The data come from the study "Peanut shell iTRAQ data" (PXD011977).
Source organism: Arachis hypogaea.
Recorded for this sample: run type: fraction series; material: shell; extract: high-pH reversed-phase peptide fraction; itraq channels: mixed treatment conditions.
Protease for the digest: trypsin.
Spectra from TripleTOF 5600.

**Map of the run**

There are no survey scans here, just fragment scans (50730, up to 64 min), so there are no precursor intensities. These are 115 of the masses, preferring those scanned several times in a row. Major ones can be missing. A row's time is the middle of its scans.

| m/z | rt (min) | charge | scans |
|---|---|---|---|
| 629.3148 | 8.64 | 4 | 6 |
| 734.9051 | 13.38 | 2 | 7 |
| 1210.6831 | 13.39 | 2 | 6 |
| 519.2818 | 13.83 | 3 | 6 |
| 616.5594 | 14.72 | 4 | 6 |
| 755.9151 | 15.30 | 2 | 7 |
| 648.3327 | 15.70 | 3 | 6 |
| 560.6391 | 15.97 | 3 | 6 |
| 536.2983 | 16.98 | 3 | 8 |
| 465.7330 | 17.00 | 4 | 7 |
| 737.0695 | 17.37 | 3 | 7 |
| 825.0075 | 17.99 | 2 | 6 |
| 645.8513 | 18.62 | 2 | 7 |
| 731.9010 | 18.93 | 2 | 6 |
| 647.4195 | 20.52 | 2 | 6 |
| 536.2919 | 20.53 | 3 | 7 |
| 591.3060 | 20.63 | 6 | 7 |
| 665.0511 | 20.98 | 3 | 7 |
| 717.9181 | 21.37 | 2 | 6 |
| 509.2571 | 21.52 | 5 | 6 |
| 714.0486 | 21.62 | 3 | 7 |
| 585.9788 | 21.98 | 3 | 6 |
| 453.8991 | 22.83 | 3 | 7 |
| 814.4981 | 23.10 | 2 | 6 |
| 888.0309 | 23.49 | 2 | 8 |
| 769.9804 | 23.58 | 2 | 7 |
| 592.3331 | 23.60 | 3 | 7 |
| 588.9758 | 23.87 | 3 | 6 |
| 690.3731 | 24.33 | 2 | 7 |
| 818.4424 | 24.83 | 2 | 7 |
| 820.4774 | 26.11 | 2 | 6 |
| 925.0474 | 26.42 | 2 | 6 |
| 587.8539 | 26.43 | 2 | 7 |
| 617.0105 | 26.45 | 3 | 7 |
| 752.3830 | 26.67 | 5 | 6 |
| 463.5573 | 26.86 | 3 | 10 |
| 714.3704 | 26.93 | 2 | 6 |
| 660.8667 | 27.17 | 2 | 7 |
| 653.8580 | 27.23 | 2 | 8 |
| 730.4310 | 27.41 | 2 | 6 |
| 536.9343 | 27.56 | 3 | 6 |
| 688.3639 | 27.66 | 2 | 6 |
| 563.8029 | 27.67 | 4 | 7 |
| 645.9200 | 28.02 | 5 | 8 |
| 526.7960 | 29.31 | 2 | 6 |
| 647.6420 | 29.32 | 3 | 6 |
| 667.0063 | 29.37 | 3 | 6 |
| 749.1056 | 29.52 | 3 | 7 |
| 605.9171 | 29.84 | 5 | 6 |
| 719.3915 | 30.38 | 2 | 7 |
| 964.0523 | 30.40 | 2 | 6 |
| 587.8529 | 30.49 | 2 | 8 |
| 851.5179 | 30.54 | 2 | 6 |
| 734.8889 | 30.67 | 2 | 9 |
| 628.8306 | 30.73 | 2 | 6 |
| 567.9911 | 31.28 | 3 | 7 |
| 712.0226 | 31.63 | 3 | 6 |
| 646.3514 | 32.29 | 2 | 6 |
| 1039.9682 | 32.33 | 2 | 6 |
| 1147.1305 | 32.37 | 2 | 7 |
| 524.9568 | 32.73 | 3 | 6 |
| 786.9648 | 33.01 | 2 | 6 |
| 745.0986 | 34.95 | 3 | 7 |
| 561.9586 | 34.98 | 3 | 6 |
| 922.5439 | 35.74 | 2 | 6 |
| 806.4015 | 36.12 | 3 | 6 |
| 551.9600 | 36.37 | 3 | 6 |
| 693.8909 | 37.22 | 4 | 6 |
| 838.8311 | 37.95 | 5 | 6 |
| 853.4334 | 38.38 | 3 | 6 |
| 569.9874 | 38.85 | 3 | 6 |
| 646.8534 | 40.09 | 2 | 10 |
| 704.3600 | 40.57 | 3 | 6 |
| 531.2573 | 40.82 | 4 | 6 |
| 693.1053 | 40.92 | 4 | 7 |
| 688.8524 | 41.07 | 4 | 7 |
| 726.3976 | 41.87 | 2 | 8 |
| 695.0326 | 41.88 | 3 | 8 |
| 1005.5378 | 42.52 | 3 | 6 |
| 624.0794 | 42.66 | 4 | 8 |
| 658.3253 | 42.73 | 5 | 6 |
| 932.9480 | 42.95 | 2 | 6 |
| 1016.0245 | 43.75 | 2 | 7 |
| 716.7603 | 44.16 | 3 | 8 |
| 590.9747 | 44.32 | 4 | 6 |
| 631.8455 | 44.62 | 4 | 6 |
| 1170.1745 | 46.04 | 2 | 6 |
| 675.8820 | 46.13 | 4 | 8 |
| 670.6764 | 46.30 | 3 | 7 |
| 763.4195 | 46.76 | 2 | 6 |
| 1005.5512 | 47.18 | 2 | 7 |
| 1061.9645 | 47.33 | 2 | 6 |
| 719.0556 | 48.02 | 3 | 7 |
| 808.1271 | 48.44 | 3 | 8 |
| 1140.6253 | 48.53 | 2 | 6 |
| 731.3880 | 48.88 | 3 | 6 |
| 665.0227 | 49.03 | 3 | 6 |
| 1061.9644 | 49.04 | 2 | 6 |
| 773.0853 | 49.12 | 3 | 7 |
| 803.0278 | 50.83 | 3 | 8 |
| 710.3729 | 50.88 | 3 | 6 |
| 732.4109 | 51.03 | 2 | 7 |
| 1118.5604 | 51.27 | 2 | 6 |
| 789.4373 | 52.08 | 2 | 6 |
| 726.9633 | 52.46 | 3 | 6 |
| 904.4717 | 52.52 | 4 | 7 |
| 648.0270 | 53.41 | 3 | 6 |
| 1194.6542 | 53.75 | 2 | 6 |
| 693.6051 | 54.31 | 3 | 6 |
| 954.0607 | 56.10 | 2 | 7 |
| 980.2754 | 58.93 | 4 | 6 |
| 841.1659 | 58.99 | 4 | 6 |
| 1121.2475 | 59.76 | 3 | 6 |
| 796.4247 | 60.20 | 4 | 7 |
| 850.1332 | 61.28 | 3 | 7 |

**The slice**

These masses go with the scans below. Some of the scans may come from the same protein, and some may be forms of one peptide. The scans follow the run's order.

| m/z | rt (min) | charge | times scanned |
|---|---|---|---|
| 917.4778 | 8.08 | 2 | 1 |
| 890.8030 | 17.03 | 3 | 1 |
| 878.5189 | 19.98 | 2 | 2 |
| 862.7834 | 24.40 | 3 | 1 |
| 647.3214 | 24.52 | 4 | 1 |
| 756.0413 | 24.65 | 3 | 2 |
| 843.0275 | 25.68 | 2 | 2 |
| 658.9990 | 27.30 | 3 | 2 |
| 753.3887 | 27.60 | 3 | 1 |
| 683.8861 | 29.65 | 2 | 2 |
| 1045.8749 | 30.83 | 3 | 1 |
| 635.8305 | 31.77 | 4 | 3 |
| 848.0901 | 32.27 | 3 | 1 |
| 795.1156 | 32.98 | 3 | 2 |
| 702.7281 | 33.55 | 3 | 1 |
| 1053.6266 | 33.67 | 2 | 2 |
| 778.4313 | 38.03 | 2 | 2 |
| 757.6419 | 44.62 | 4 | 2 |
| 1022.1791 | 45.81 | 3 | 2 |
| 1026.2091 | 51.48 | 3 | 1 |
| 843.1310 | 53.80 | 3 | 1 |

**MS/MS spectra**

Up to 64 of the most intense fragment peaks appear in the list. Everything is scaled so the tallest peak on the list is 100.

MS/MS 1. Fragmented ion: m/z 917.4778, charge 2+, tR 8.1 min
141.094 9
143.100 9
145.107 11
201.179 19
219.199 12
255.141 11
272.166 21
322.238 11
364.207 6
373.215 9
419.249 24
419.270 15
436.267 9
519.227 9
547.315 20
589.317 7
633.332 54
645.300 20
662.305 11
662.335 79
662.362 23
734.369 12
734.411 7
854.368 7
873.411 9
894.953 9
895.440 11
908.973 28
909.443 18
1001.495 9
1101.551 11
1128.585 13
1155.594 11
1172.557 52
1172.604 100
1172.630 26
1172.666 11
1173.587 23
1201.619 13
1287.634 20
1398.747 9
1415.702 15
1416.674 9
Ions assigned:
y3	373.215
y5	633.332
y6	734.369
y10	1172.604
y11	1287.634
y12	1415.702
b1	419.249
b2	547.315
b3	662.335
b6	1001.495
b8	1201.619
y2-NH3	255.141
y10-NH3	1155.594
precursor-NH3++	908.973
Sequence: (itraq8)-NQDPNQVTPYTPR (near certain, 99%)

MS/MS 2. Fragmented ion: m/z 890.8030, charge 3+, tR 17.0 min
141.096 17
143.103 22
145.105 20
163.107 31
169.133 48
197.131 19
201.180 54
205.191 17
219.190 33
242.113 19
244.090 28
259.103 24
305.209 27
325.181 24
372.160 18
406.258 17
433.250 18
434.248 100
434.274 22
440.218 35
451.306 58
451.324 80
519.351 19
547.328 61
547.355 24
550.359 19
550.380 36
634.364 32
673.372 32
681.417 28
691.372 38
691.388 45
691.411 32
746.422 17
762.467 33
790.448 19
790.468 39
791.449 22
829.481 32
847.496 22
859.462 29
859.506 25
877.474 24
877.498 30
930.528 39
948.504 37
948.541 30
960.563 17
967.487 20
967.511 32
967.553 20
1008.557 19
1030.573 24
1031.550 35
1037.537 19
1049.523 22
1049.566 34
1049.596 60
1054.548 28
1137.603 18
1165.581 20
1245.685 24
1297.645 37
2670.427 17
Ions assigned:
y1	451.324
y2	550.380
y3	681.417
y6	967.511
y7	1054.548
y9	1297.645
b1	434.248
b2	547.328
b3	634.364
b4	691.388
b5	790.468
b6	877.498
b7	948.541
b8	1049.566
b10	1245.685
y7-NH3	1037.537
y8-NH3	1165.581
b4-H2O	673.372
b6-H2O	859.462
b7-H2O	930.528
b8-H2O	1031.550
a1	406.258
a2	519.351
SGN internal	259.103
intact tag	305.209
Sequence: (itraq8)-EISGVSATPVQDQSGNDMVK(itraq8) (near certain, 99%)

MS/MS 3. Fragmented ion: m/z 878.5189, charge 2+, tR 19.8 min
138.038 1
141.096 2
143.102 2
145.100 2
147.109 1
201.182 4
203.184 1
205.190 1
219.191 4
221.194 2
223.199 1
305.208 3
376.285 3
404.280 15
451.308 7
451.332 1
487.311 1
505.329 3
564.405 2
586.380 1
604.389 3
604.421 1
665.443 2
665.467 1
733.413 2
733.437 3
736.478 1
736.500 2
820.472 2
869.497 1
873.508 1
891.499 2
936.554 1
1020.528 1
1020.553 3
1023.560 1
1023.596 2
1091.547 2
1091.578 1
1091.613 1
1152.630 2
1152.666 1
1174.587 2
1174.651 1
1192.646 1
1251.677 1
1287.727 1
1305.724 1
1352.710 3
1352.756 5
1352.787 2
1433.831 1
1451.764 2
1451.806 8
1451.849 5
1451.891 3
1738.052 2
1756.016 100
Ions assigned:
y2	564.405
y3	665.443
y4	736.478
y6	936.554
y7	1023.596
y8	1152.630
y10	1352.756
b1	404.280
b2	505.329
b3	604.389
b4	733.437
b5	820.472
b6	891.499
b7	1020.553
b8	1091.578
b9	1192.646
b10	1305.724
b2-H2O	487.311
b3-H2O	586.380
b6-H2O	873.508
b10-H2O	1287.727
a1	376.285
precursor-H2O++	869.497
precursor	1756.016
Sequence: (itraq8)-VTVESAEATLK(itraq8) (near certain, 99%)

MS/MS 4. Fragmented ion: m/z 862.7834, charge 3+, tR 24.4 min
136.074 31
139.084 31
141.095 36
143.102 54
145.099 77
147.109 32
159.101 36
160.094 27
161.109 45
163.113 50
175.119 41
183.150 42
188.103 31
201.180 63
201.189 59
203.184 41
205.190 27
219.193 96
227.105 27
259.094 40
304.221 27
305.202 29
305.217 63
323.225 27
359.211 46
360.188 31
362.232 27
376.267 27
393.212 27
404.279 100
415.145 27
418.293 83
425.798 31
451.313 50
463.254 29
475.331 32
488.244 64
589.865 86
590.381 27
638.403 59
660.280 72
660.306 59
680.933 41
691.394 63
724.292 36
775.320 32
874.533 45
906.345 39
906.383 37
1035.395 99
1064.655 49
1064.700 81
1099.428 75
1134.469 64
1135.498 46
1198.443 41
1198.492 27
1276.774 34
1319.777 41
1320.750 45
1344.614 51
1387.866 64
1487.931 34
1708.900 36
Ions assigned:
y1	175.119
y6	724.292
y10	1198.492
b1	418.293
b2++	425.798
b3++	475.331
b4	1064.700
b5++	589.865
b6++	638.403
b8	1487.931
y4-CH4SO	488.244
y7-CH4SO	775.320
y9-CH4SO	1035.395
y10-CH4SO	1134.469
y12-CH4SO	1344.614
Sequence: (itraq8)-IK(itraq8)VDNPIVEMDGDEM(ox)TR (very likely, 95%)

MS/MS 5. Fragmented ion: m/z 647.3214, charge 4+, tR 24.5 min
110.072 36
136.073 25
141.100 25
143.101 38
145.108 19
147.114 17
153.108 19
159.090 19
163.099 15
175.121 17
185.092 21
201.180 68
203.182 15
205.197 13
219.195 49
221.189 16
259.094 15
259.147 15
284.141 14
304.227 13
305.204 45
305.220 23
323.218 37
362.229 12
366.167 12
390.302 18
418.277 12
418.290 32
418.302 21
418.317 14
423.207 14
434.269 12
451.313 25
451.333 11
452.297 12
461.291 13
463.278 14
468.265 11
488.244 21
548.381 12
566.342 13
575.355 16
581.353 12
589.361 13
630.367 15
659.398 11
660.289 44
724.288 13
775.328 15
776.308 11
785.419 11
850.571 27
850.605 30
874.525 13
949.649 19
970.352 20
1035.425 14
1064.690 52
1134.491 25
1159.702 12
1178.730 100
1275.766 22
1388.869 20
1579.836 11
Same neutral mass as scan 4, in a different charge state and at about the same time. The peaks in common include scan 4's b1, b4, y1 and y6.
Ions assigned:
y1	175.121
y3	423.207
y6	724.288
y8	970.352
b1	418.302
b2	850.605
b3	949.649
b4	1064.690
b5	1178.730
b6	1275.766
b7	1388.869
b10++	874.525
y4-CH4SO	488.244
y6-CH4SO	660.289
b5-NH3++	581.353
a1	390.302
Sequence: (itraq8)-IK(itraq8)VDNPIVEMDGDEM(ox)TR (near certain, 99%)

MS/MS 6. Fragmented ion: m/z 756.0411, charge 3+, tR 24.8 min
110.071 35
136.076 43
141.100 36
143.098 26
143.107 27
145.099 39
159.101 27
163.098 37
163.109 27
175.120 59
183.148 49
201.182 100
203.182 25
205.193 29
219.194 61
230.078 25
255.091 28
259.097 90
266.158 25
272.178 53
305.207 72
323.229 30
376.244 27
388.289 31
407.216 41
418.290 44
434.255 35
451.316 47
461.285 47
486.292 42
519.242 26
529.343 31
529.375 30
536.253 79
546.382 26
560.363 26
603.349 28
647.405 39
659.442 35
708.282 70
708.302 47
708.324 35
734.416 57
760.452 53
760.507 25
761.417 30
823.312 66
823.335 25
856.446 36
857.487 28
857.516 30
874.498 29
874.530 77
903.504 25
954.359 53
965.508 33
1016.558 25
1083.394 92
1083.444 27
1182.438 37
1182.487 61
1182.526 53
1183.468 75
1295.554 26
Ions assigned:
y1	175.120
y4	536.253
y6	708.302
y7	823.335
y8	954.359
y9	1083.394
y10	1182.487
y11	1295.554
b2	546.382
b3++	323.229
b5	874.530
b6++	486.292
b2-NH3	529.375
b5-NH3	857.516
K(itraq8)VD internal	647.405
Sequence: IK(itraq8)VDNPIVEMDGDEMTR (near certain, 99%)

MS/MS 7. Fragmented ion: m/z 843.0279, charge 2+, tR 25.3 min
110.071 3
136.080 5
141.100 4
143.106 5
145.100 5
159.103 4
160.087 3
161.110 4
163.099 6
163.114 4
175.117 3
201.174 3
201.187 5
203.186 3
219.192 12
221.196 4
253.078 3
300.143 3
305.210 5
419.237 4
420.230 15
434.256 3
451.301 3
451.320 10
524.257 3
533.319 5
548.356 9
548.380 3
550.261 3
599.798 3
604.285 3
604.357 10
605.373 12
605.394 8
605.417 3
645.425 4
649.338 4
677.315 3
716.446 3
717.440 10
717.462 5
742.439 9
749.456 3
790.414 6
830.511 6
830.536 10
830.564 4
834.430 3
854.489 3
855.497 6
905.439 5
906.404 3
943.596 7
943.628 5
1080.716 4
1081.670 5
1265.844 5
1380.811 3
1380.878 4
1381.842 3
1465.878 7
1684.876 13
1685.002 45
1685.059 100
Ions assigned:
y1	451.320
y2	548.380
y3	605.394
y4	742.439
y9	1265.844
b2	533.319
b3	604.357
b4	717.440
b5	830.536
b6	943.628
precursor	1685.059
imm H	110.071
Sequence: (itraq8)-DLALIIHGPK(itraq8) (near certain, 99%)

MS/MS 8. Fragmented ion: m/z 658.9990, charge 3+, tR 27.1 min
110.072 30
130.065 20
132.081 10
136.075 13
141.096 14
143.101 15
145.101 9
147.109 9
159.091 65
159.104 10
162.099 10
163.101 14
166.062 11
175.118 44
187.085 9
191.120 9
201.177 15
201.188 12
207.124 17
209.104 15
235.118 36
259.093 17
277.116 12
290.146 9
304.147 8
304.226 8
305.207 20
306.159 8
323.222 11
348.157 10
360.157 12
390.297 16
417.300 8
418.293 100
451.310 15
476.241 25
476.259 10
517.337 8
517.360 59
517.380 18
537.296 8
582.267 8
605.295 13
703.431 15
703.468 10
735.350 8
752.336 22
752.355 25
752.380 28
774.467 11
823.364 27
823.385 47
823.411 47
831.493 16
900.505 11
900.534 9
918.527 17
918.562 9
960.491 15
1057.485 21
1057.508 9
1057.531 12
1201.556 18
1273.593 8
Ions assigned:
y1	175.118
y2	290.146
y4	476.241
y5	605.295
y6	752.355
y7	823.385
y9	1057.508
y11	1201.556
b1	418.293
b2	517.360
b3	703.431
b4	774.467
b5	831.493
b6	918.527
y3-NH3	360.157
b6-H2O	900.534
a1	390.297
PH-CO internal	207.124
PH internal	235.118
FE internal	277.116
imm H	110.072
imm W	159.091
intact tag	305.207
Sequence: (itraq8)-IVWAGSPHAFEVSDR (near certain, 99%)

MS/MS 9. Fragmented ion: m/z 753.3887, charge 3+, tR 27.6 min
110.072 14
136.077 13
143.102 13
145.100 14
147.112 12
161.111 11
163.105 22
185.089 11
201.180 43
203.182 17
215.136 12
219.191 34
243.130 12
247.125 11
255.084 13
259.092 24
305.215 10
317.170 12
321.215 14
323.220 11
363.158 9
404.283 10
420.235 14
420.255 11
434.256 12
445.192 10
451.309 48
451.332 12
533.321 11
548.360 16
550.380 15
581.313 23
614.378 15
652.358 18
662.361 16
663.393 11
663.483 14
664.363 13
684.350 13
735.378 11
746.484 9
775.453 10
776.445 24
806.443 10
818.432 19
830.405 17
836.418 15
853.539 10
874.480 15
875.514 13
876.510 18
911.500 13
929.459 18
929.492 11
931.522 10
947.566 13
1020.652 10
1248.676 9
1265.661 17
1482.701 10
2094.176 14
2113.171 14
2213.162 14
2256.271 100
Ions assigned:
y1	451.309
y2	550.380
b1	434.256
b2	581.313
b3	652.358
imm H	110.072
imm Y	136.077
Sequence: (itraq8)-EFAERHGWEYVVK(itraq8) (toss-up, 50%); another sequence or form (toss-up, 50%)

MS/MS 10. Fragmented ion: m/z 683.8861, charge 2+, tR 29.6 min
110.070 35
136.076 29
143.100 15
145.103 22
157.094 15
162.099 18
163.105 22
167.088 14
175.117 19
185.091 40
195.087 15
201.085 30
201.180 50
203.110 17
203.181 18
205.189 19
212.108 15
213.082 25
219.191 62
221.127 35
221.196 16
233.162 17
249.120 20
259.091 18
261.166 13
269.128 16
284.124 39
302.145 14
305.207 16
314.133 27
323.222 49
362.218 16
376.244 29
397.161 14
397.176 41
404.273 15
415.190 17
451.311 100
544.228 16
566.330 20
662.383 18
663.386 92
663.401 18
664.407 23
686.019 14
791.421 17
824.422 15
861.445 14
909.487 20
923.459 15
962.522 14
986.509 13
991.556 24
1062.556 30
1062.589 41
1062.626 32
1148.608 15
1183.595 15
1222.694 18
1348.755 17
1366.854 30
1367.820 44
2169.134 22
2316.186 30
Ions assigned:
y1	175.117
y9	991.556
b1	376.244
b6	909.487
Sequence: (itraq8)-ATVEFGILGR (very likely, 90%)

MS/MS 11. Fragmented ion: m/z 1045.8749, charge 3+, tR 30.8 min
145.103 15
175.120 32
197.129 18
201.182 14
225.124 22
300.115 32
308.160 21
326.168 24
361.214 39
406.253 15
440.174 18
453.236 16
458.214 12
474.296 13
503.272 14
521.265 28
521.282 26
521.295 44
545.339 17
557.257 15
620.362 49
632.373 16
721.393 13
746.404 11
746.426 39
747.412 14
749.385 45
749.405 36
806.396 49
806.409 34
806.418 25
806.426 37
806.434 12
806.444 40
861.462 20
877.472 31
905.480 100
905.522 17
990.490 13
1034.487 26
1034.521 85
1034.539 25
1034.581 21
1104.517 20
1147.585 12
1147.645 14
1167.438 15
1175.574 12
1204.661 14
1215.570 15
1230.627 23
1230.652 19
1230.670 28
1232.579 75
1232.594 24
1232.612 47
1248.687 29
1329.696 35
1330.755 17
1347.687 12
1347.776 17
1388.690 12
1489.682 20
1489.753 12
Ions assigned:
y1	175.120
y3	361.214
y4	474.296
y5	545.339
y6	632.373
y7	746.426
y9	990.490
y10	1104.517
y11	1175.574
y12	1232.579
y14	1388.690
y15	1489.753
b1	406.253
b2	521.282
b3	620.362
b4	749.405
b5	806.418
b6	905.480
b7	1034.539
b9	1248.687
y12-NH3	1215.570
b2-H2O	503.272
b9-H2O	1230.652
b10-H2O	1329.696
VP internal	197.129
PSDTGV internal	557.257
Sequence: (itraq8)-TDVEGVEITVPSDTGVGANEDNSAISVR (near certain, 99%)

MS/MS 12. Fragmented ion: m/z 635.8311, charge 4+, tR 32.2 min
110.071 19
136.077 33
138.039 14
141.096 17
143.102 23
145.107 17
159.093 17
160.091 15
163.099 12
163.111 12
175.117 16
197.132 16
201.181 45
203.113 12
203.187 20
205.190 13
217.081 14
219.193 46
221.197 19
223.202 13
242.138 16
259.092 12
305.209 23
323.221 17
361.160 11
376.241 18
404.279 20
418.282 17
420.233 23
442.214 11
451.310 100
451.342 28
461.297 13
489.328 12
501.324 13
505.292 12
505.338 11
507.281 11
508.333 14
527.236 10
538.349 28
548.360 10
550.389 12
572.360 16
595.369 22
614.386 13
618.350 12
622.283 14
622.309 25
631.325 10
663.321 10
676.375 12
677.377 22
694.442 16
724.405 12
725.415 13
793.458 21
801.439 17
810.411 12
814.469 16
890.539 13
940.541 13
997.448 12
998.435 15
Ions assigned:
y1	451.310
y2	538.349
y4	814.469
b1	420.233
b2	507.281
b3	622.309
b6	998.435
precursor-H2O++++	631.325
Sequence: (itraq8)-DSDFNDAVESQLTFESK(itraq8) (very likely, 90%)

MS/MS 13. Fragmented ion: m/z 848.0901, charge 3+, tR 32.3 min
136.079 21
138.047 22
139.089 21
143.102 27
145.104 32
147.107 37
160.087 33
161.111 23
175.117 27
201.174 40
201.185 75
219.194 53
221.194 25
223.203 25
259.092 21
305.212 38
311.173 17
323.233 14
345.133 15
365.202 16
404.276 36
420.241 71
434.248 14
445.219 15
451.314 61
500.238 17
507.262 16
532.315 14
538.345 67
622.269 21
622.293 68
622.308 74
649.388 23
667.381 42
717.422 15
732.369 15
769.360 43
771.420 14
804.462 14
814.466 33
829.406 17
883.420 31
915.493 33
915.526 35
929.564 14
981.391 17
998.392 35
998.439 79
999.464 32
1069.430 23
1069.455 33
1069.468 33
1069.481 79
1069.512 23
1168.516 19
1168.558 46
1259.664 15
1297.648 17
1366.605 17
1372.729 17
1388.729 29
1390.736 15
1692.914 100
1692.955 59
Ions assigned:
y1	451.314
y2	538.345
y3	667.381
y4	814.466
y5	915.493
y9	1372.729
b1	420.241
b2	507.262
b3	622.293
b4	769.360
b5	883.420
b6	998.439
b7	1069.468
b8	1168.558
y3-H2O	649.388
b6-NH3	981.391
b10-H2O	1366.605
intact tag	305.212
Sequence: (itraq8)-DSDFNDAVESQLTFESK(itraq8) picked at isotope +2 (very likely, 95%)

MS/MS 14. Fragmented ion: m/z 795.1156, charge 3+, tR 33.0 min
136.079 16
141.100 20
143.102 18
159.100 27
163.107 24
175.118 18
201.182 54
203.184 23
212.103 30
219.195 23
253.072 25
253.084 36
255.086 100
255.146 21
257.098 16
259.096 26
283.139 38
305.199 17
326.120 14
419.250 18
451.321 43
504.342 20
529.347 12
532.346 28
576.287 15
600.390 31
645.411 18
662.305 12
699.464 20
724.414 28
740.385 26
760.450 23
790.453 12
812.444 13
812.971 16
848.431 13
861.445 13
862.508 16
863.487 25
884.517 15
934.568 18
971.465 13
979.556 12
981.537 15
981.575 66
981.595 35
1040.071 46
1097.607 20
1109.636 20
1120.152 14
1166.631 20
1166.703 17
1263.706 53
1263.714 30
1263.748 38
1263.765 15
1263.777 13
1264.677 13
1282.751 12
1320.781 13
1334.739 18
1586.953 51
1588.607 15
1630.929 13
Ions assigned:
y1	451.321
y5	934.568
b1	419.250
b2	532.346
b3	645.411
b4	760.450
b9	1320.781
y9-H2O++	724.414
a2	504.342
Sequence: (itraq8)-NILN(deam)GTVFREPILC(cam)K(itraq8) (long shot, 20%); (itraq8)-NILN(deam)GTVFREPIIC(cam)K(itraq8) (long shot, 10%); another sequence or form (likely, 70%)
Leucine and isoleucine cannot be told apart here.

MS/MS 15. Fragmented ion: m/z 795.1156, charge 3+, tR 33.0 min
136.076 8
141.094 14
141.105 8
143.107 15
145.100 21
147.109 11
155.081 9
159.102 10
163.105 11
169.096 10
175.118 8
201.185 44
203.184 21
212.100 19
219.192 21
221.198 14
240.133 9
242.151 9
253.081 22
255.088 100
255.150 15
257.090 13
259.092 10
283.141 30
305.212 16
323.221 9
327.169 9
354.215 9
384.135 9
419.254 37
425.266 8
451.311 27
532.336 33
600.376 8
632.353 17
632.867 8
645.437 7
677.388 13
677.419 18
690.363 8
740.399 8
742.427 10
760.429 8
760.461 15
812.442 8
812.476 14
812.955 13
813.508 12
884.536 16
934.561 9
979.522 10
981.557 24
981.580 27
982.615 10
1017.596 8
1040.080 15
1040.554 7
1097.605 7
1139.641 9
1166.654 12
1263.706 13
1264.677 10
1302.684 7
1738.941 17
Ions assigned:
y1	451.311
y5	934.561
y11++	812.476
y12	1738.941
b1	419.254
b2	532.336
b4	760.461
b7	1017.596
b4-H2O	742.427
intact tag	305.212
Sequence: (itraq8)-NILN(deam)GTVFREPILC(cam)K(itraq8) (likely, 70%); (itraq8)-NILN(deam)GTVFREPIIC(cam)K(itraq8) (long shot, 25%)
Leucine and isoleucine cannot be told apart here.

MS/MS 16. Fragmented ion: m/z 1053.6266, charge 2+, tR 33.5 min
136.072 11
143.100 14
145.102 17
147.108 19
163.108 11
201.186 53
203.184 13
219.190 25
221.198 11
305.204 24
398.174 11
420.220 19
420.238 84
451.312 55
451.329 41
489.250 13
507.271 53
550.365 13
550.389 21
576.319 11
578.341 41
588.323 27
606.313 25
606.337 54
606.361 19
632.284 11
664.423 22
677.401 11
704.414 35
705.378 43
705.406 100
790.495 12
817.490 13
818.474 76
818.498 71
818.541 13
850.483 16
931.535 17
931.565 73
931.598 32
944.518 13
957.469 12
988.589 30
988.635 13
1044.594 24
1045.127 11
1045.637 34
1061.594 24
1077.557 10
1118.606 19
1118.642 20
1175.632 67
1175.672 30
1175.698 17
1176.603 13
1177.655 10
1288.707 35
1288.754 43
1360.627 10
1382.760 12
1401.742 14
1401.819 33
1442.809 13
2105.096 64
Ions assigned:
y1	451.312
y2	550.389
y3	664.423
y6	1061.594
y7	1118.642
y8	1175.632
y8++	588.323
y9	1288.754
y10	1401.819
b1	420.238
b2	507.271
b3	606.337
b4	705.406
b5	818.498
b6	931.565
b7	988.589
b8	1045.637
b11	1442.809
a3	578.341
a5	790.495
precursor-H2O++	1044.594
Sequence: (itraq8)-DSVVLLGGPNWNVK(itraq8) (near certain, 99%)

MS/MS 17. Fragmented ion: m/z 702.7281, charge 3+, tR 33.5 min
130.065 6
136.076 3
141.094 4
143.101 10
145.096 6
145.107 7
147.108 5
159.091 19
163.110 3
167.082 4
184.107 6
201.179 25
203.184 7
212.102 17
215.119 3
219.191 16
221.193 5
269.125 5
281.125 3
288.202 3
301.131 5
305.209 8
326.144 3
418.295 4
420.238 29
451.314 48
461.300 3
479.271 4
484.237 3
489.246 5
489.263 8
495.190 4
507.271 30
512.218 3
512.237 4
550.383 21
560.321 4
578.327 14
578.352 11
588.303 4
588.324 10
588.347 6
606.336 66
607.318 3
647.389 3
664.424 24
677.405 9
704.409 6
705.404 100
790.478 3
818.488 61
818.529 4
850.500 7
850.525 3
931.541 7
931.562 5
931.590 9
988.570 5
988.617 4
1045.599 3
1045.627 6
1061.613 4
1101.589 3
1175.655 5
The same neutral mass as scan 16, in a different charge state and at about the same time. Recurring here: scan 16's b5, b8, y1, y2, y3, y6, y8 and y8++.
Ions assigned:
y1	451.314
y2	550.383
y3	664.424
y4	850.500
y6	1061.613
y8	1175.655
y8++	588.324
b1	420.238
b2	507.271
b3	606.336
b4	705.404
b5	818.488
b6	931.590
b8	1045.627
y3-NH3	647.389
y7-NH3	1101.589
b2-H2O	489.263
a2	479.271
a3	578.352
a4	677.405
PN-CO internal	184.107
PN internal	212.102
GPN internal	269.125
GGPN internal	326.144
imm W	159.091
intact tag	305.209
Sequence: (itraq8)-DSVVLLGGPNWNVK(itraq8) (near certain, 99%)

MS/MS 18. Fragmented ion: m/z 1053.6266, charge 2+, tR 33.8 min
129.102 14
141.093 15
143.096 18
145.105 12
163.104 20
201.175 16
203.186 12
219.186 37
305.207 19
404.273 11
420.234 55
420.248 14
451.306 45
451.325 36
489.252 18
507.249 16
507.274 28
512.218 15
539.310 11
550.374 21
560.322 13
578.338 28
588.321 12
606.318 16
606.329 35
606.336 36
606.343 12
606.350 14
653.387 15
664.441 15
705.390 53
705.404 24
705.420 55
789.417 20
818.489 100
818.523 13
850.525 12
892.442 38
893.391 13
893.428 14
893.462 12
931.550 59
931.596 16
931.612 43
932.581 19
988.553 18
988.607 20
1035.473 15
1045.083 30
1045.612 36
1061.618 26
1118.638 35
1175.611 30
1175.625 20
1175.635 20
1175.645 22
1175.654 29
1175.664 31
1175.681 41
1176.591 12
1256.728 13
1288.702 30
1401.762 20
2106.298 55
The same precursor as scan 16 and at about the same time. Recurring here: that scan's b2, b3, b4, b5, b7, y7, y8 and y8++.
Ions assigned:
y1	451.325
y3	664.441
y4	850.525
y6	1061.618
y7	1118.638
y8	1175.645
y8++	588.321
b1	420.234
b2	507.274
b3	606.343
b4	705.404
b5	818.489
b7	988.607
b8	1045.612
b10	1256.728
b2-H2O	489.252
a3	578.338
precursor-NH3++	1045.083
Sequence: (itraq8)-DSVVLLGGPNWNVK(itraq8) (near certain, 99%)

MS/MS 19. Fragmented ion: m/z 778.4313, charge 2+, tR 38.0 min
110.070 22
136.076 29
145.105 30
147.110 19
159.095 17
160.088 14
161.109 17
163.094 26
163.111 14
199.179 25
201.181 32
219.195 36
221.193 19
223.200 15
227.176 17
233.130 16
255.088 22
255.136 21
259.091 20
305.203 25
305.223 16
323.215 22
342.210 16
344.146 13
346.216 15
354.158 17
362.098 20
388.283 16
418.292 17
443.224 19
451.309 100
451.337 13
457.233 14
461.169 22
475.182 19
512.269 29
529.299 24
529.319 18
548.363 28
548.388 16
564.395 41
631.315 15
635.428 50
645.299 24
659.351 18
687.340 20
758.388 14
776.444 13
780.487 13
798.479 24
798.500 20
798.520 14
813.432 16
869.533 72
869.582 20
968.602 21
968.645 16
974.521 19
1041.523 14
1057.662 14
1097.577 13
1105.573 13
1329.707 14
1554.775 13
Ions assigned:
y2	564.395
y3	635.428
y4	798.500
y5	869.533
y6	968.602
y9	1329.707
b2	227.176
b4	457.233
b6	687.340
b7	758.388
b10	1105.573
a2	199.179
IDD internal	344.146
DDMV internal	461.169
imm Y	136.076
Sequence: LIDDMVAYALK(itraq8) (near certain, 99%)

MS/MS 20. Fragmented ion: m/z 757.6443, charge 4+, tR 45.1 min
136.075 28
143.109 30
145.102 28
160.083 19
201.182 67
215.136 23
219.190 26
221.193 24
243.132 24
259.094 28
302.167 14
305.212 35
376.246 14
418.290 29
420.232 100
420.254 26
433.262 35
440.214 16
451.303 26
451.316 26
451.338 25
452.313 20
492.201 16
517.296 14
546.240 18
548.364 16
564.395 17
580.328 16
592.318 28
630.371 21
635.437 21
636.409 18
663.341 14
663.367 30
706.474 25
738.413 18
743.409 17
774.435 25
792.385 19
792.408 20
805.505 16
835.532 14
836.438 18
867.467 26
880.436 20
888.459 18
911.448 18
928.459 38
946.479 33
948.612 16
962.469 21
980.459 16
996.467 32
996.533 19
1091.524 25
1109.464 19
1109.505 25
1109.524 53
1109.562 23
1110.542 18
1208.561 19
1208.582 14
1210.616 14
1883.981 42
Ions assigned:
y1	451.316
y2	564.395
y5	948.612
y13	1883.981
b1	420.232
b2	517.296
b3	630.371
b6	946.479
b6-H2O	928.459
b17-H2O++	1109.562
PLND internal	440.214
imm Y	136.075
intact tag	305.212
Sequence: (itraq8)-DPLNDSVVPDGFQEYVRPMLK(itraq8) (very likely, 90%)
Likely co-fragmented peptide: (itraq8)-ATDAESTEVILEAALK(itraq8), charge 3, m/z 757.08; its peaks: b3 592.318, y3 635.437, y4 706.474, b8 1109.524, b9 1208.582

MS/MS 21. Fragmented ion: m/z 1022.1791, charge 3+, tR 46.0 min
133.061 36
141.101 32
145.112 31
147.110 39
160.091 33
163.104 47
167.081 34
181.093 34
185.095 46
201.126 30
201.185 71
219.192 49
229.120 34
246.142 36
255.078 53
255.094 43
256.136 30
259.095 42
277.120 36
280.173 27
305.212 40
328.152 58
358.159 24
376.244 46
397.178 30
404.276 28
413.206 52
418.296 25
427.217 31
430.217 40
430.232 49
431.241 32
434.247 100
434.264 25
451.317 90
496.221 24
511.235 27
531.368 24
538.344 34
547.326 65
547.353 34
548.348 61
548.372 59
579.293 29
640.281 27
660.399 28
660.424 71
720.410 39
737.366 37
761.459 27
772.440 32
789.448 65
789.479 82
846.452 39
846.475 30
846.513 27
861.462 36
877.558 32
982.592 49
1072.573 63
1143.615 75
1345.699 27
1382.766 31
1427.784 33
Ions assigned:
y1	133.061
y2	246.142
y4	430.232
b1	434.247
b3	660.424
b4	789.479
b5	846.475
b7	1072.573
b8	1143.615
b10	1345.699
y2-NH3	229.120
y4-NH3	413.206
PTEV internal	427.217
intact tag	305.212
Sequence: (itraq8)-ELLEGPEASDSDIFESNPTEVAPSLN (very likely, 90%)

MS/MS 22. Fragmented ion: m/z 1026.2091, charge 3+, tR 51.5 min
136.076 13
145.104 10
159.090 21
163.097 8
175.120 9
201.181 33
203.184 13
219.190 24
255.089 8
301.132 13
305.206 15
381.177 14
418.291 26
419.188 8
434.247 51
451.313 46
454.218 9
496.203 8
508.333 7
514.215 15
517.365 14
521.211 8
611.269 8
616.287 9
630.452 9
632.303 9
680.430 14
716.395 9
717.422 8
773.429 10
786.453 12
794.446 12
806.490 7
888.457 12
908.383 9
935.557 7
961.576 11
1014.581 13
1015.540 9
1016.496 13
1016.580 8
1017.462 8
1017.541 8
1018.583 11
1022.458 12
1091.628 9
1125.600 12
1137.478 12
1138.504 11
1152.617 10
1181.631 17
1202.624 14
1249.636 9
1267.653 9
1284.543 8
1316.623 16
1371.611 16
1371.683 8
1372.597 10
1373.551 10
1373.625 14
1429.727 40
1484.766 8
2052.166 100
Ions assigned:
y1	451.313
y3	680.430
y4	794.446
y9	1371.683
y10	1484.766
b1	434.247
b4	773.429
b5	888.457
b6	1016.496
b7	1202.624
b8	1316.623
b9	1429.727
NWGY internal	521.211
imm Y	136.076
imm W	159.090
Sequence: (itraq8)-EPELDQWNLYLGNWGYNTQK(itraq8) (near certain, 99%)

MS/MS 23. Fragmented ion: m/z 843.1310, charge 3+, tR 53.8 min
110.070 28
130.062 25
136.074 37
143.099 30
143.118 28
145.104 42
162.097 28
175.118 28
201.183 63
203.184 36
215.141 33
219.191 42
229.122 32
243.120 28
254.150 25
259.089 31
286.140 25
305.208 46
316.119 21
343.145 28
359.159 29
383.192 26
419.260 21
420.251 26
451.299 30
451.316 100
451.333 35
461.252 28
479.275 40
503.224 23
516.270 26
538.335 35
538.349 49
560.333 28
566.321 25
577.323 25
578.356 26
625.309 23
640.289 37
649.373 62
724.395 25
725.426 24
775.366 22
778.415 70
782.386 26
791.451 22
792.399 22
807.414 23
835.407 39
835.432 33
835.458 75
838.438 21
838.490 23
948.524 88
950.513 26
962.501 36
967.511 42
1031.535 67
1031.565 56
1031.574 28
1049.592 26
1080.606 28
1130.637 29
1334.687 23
Ions assigned:
y1	451.316
y2	538.349
y5	967.511
y6	1080.606
b2	479.275
b3	578.356
b4	649.373
b5	778.415
b6	835.458
b7	948.524
b8	1049.592
b11	1334.687
b3-H2O	560.333
b8-H2O	1031.565
b9-H2O	1130.637
VEG internal	286.140
Sequence: (itraq8)-SSVAEGLTVEGILENWSK(itraq8) (near certain, 99%)

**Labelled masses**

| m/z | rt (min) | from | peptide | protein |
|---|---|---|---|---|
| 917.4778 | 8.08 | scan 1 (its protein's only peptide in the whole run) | (itraq8)-NQDPNQVTPYTPR | BED-type domain-containing protein (A0A445EMG9) (rests on one peptide) |
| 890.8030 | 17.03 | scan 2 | (itraq8)-EISGVSATPVQDQSGNDMVK(itraq8) | C2H2-type domain-containing protein (A0A445AAQ1) |
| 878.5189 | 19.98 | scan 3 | (itraq8)-VTVESAEATLK(itraq8) | Isocitrate dehydrogenase [NADP] (A0A444YCA5) |
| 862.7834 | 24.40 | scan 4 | (itraq8)-IK(itraq8)VDNPIVEMDGDEM(ox)TR | Isocitrate dehydrogenase [NADP] (A0A444YCA5) |
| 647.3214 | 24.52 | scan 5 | (itraq8)-IK(itraq8)VDNPIVEMDGDEM(ox)TR | Isocitrate dehydrogenase [NADP] (A0A444YCA5) |
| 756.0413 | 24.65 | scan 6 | IK(itraq8)VDNPIVEMDGDEMTR | Isocitrate dehydrogenase [NADP] (A0A444YCA5) |
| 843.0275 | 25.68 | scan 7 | (itraq8)-DLALIIHGPK(itraq8) | Isocitrate dehydrogenase [NADP] (A0A444YCA5) |
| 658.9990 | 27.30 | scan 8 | (itraq8)-IVWAGSPHAFEVSDR | Acyl-coenzyme A oxidase (A0A445AS59) |
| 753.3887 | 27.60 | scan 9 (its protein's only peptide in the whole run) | (itraq8)-EFAERHGWEYVVK(itraq8) (uncertain) | NADH dehydrogenase [ubiquinone] iron-sulfur protein 4, mitochondrial (A0A444WU69), if the peptide is right (rests on one peptide) |
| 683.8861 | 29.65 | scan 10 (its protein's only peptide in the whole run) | (itraq8)-ATVEFGILGR | RING-type domain-containing protein (A0A444X9U0) (rests on one peptide) |
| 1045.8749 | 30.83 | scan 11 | (itraq8)-TDVEGVEITVPSDTGVGANEDNSAISVR | C2H2-type domain-containing protein (A0A445AAQ1) |
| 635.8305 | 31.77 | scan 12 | (itraq8)-DSDFNDAVESQLTFESK(itraq8) | C2H2-type domain-containing protein (A0A445AAQ1) |
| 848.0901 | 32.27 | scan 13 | (itraq8)-DSDFNDAVESQLTFESK(itraq8) picked at isotope +2 | C2H2-type domain-containing protein (A0A445AAQ1) |
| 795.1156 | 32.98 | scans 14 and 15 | (itraq8)-NILN(deam)GTVFREPILC(cam)K(itraq8) (I or L uncertain) | Isocitrate dehydrogenase [NADP] (A0A444YCA5) |
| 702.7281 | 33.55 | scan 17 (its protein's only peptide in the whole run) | (itraq8)-DSVVLLGGPNWNVK(itraq8) | Peroxidase (A0A444YBL7) (rests on one peptide) |
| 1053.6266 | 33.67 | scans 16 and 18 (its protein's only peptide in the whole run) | (itraq8)-DSVVLLGGPNWNVK(itraq8) | Peroxidase (A0A444YBL7) (rests on one peptide) |
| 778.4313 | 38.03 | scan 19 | LIDDMVAYALK(itraq8) | Isocitrate dehydrogenase [NADP] (A0A444YCA5) |
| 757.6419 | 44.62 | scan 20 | (itraq8)-DPLNDSVVPDGFQEYVRPMLK(itraq8) | Acyl-coenzyme A oxidase (A0A445AS59) |
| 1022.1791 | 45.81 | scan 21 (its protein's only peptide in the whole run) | (itraq8)-ELLEGPEASDSDIFESNPTEVAPSLN | AT-rich interactive domain-containing protein (A0A444Z085) (rests on one peptide) |
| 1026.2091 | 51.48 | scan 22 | (itraq8)-EPELDQWNLYLGNWGYNTQK(itraq8) | Uncharacterized protein (A0A444ZLV0) |
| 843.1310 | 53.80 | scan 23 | (itraq8)-SSVAEGLTVEGILENWSK(itraq8) | Uncharacterized protein (A0A444ZLV0) |

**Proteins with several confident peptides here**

- Scans 2, 11, 12 and 13: 3 peptides of C2H2-type domain-containing protein (Ahy_B03g068745, A0A445AAQ1). These scans cover residues 153-169, 408-435 and 856-875 of its 1226 residues.
- Scans 3, 4, 5, 6, 7, 15 and 19: 5 peptides of Isocitrate dehydrogenase [NADP] (Ahy_A07g032256, A0A444YCA5). These scans cover residues 6-22, 58-68, 103-117, 251-261 and 376-385 of its 411 residues. Scan 14 may belong here too.
- Scans 8 and 20: 2 peptides of Acyl-coenzyme A oxidase (Ahy_B01g053646, A0A445AS59). These scans cover residues 23-37 and 636-656 of its 664 residues.
- Scans 22 and 23: 2 peptides of Uncharacterized protein (Ahy_B04g071847, A0A444ZLV0). These scans cover residues 86-103 and 229-248 of its 547 residues.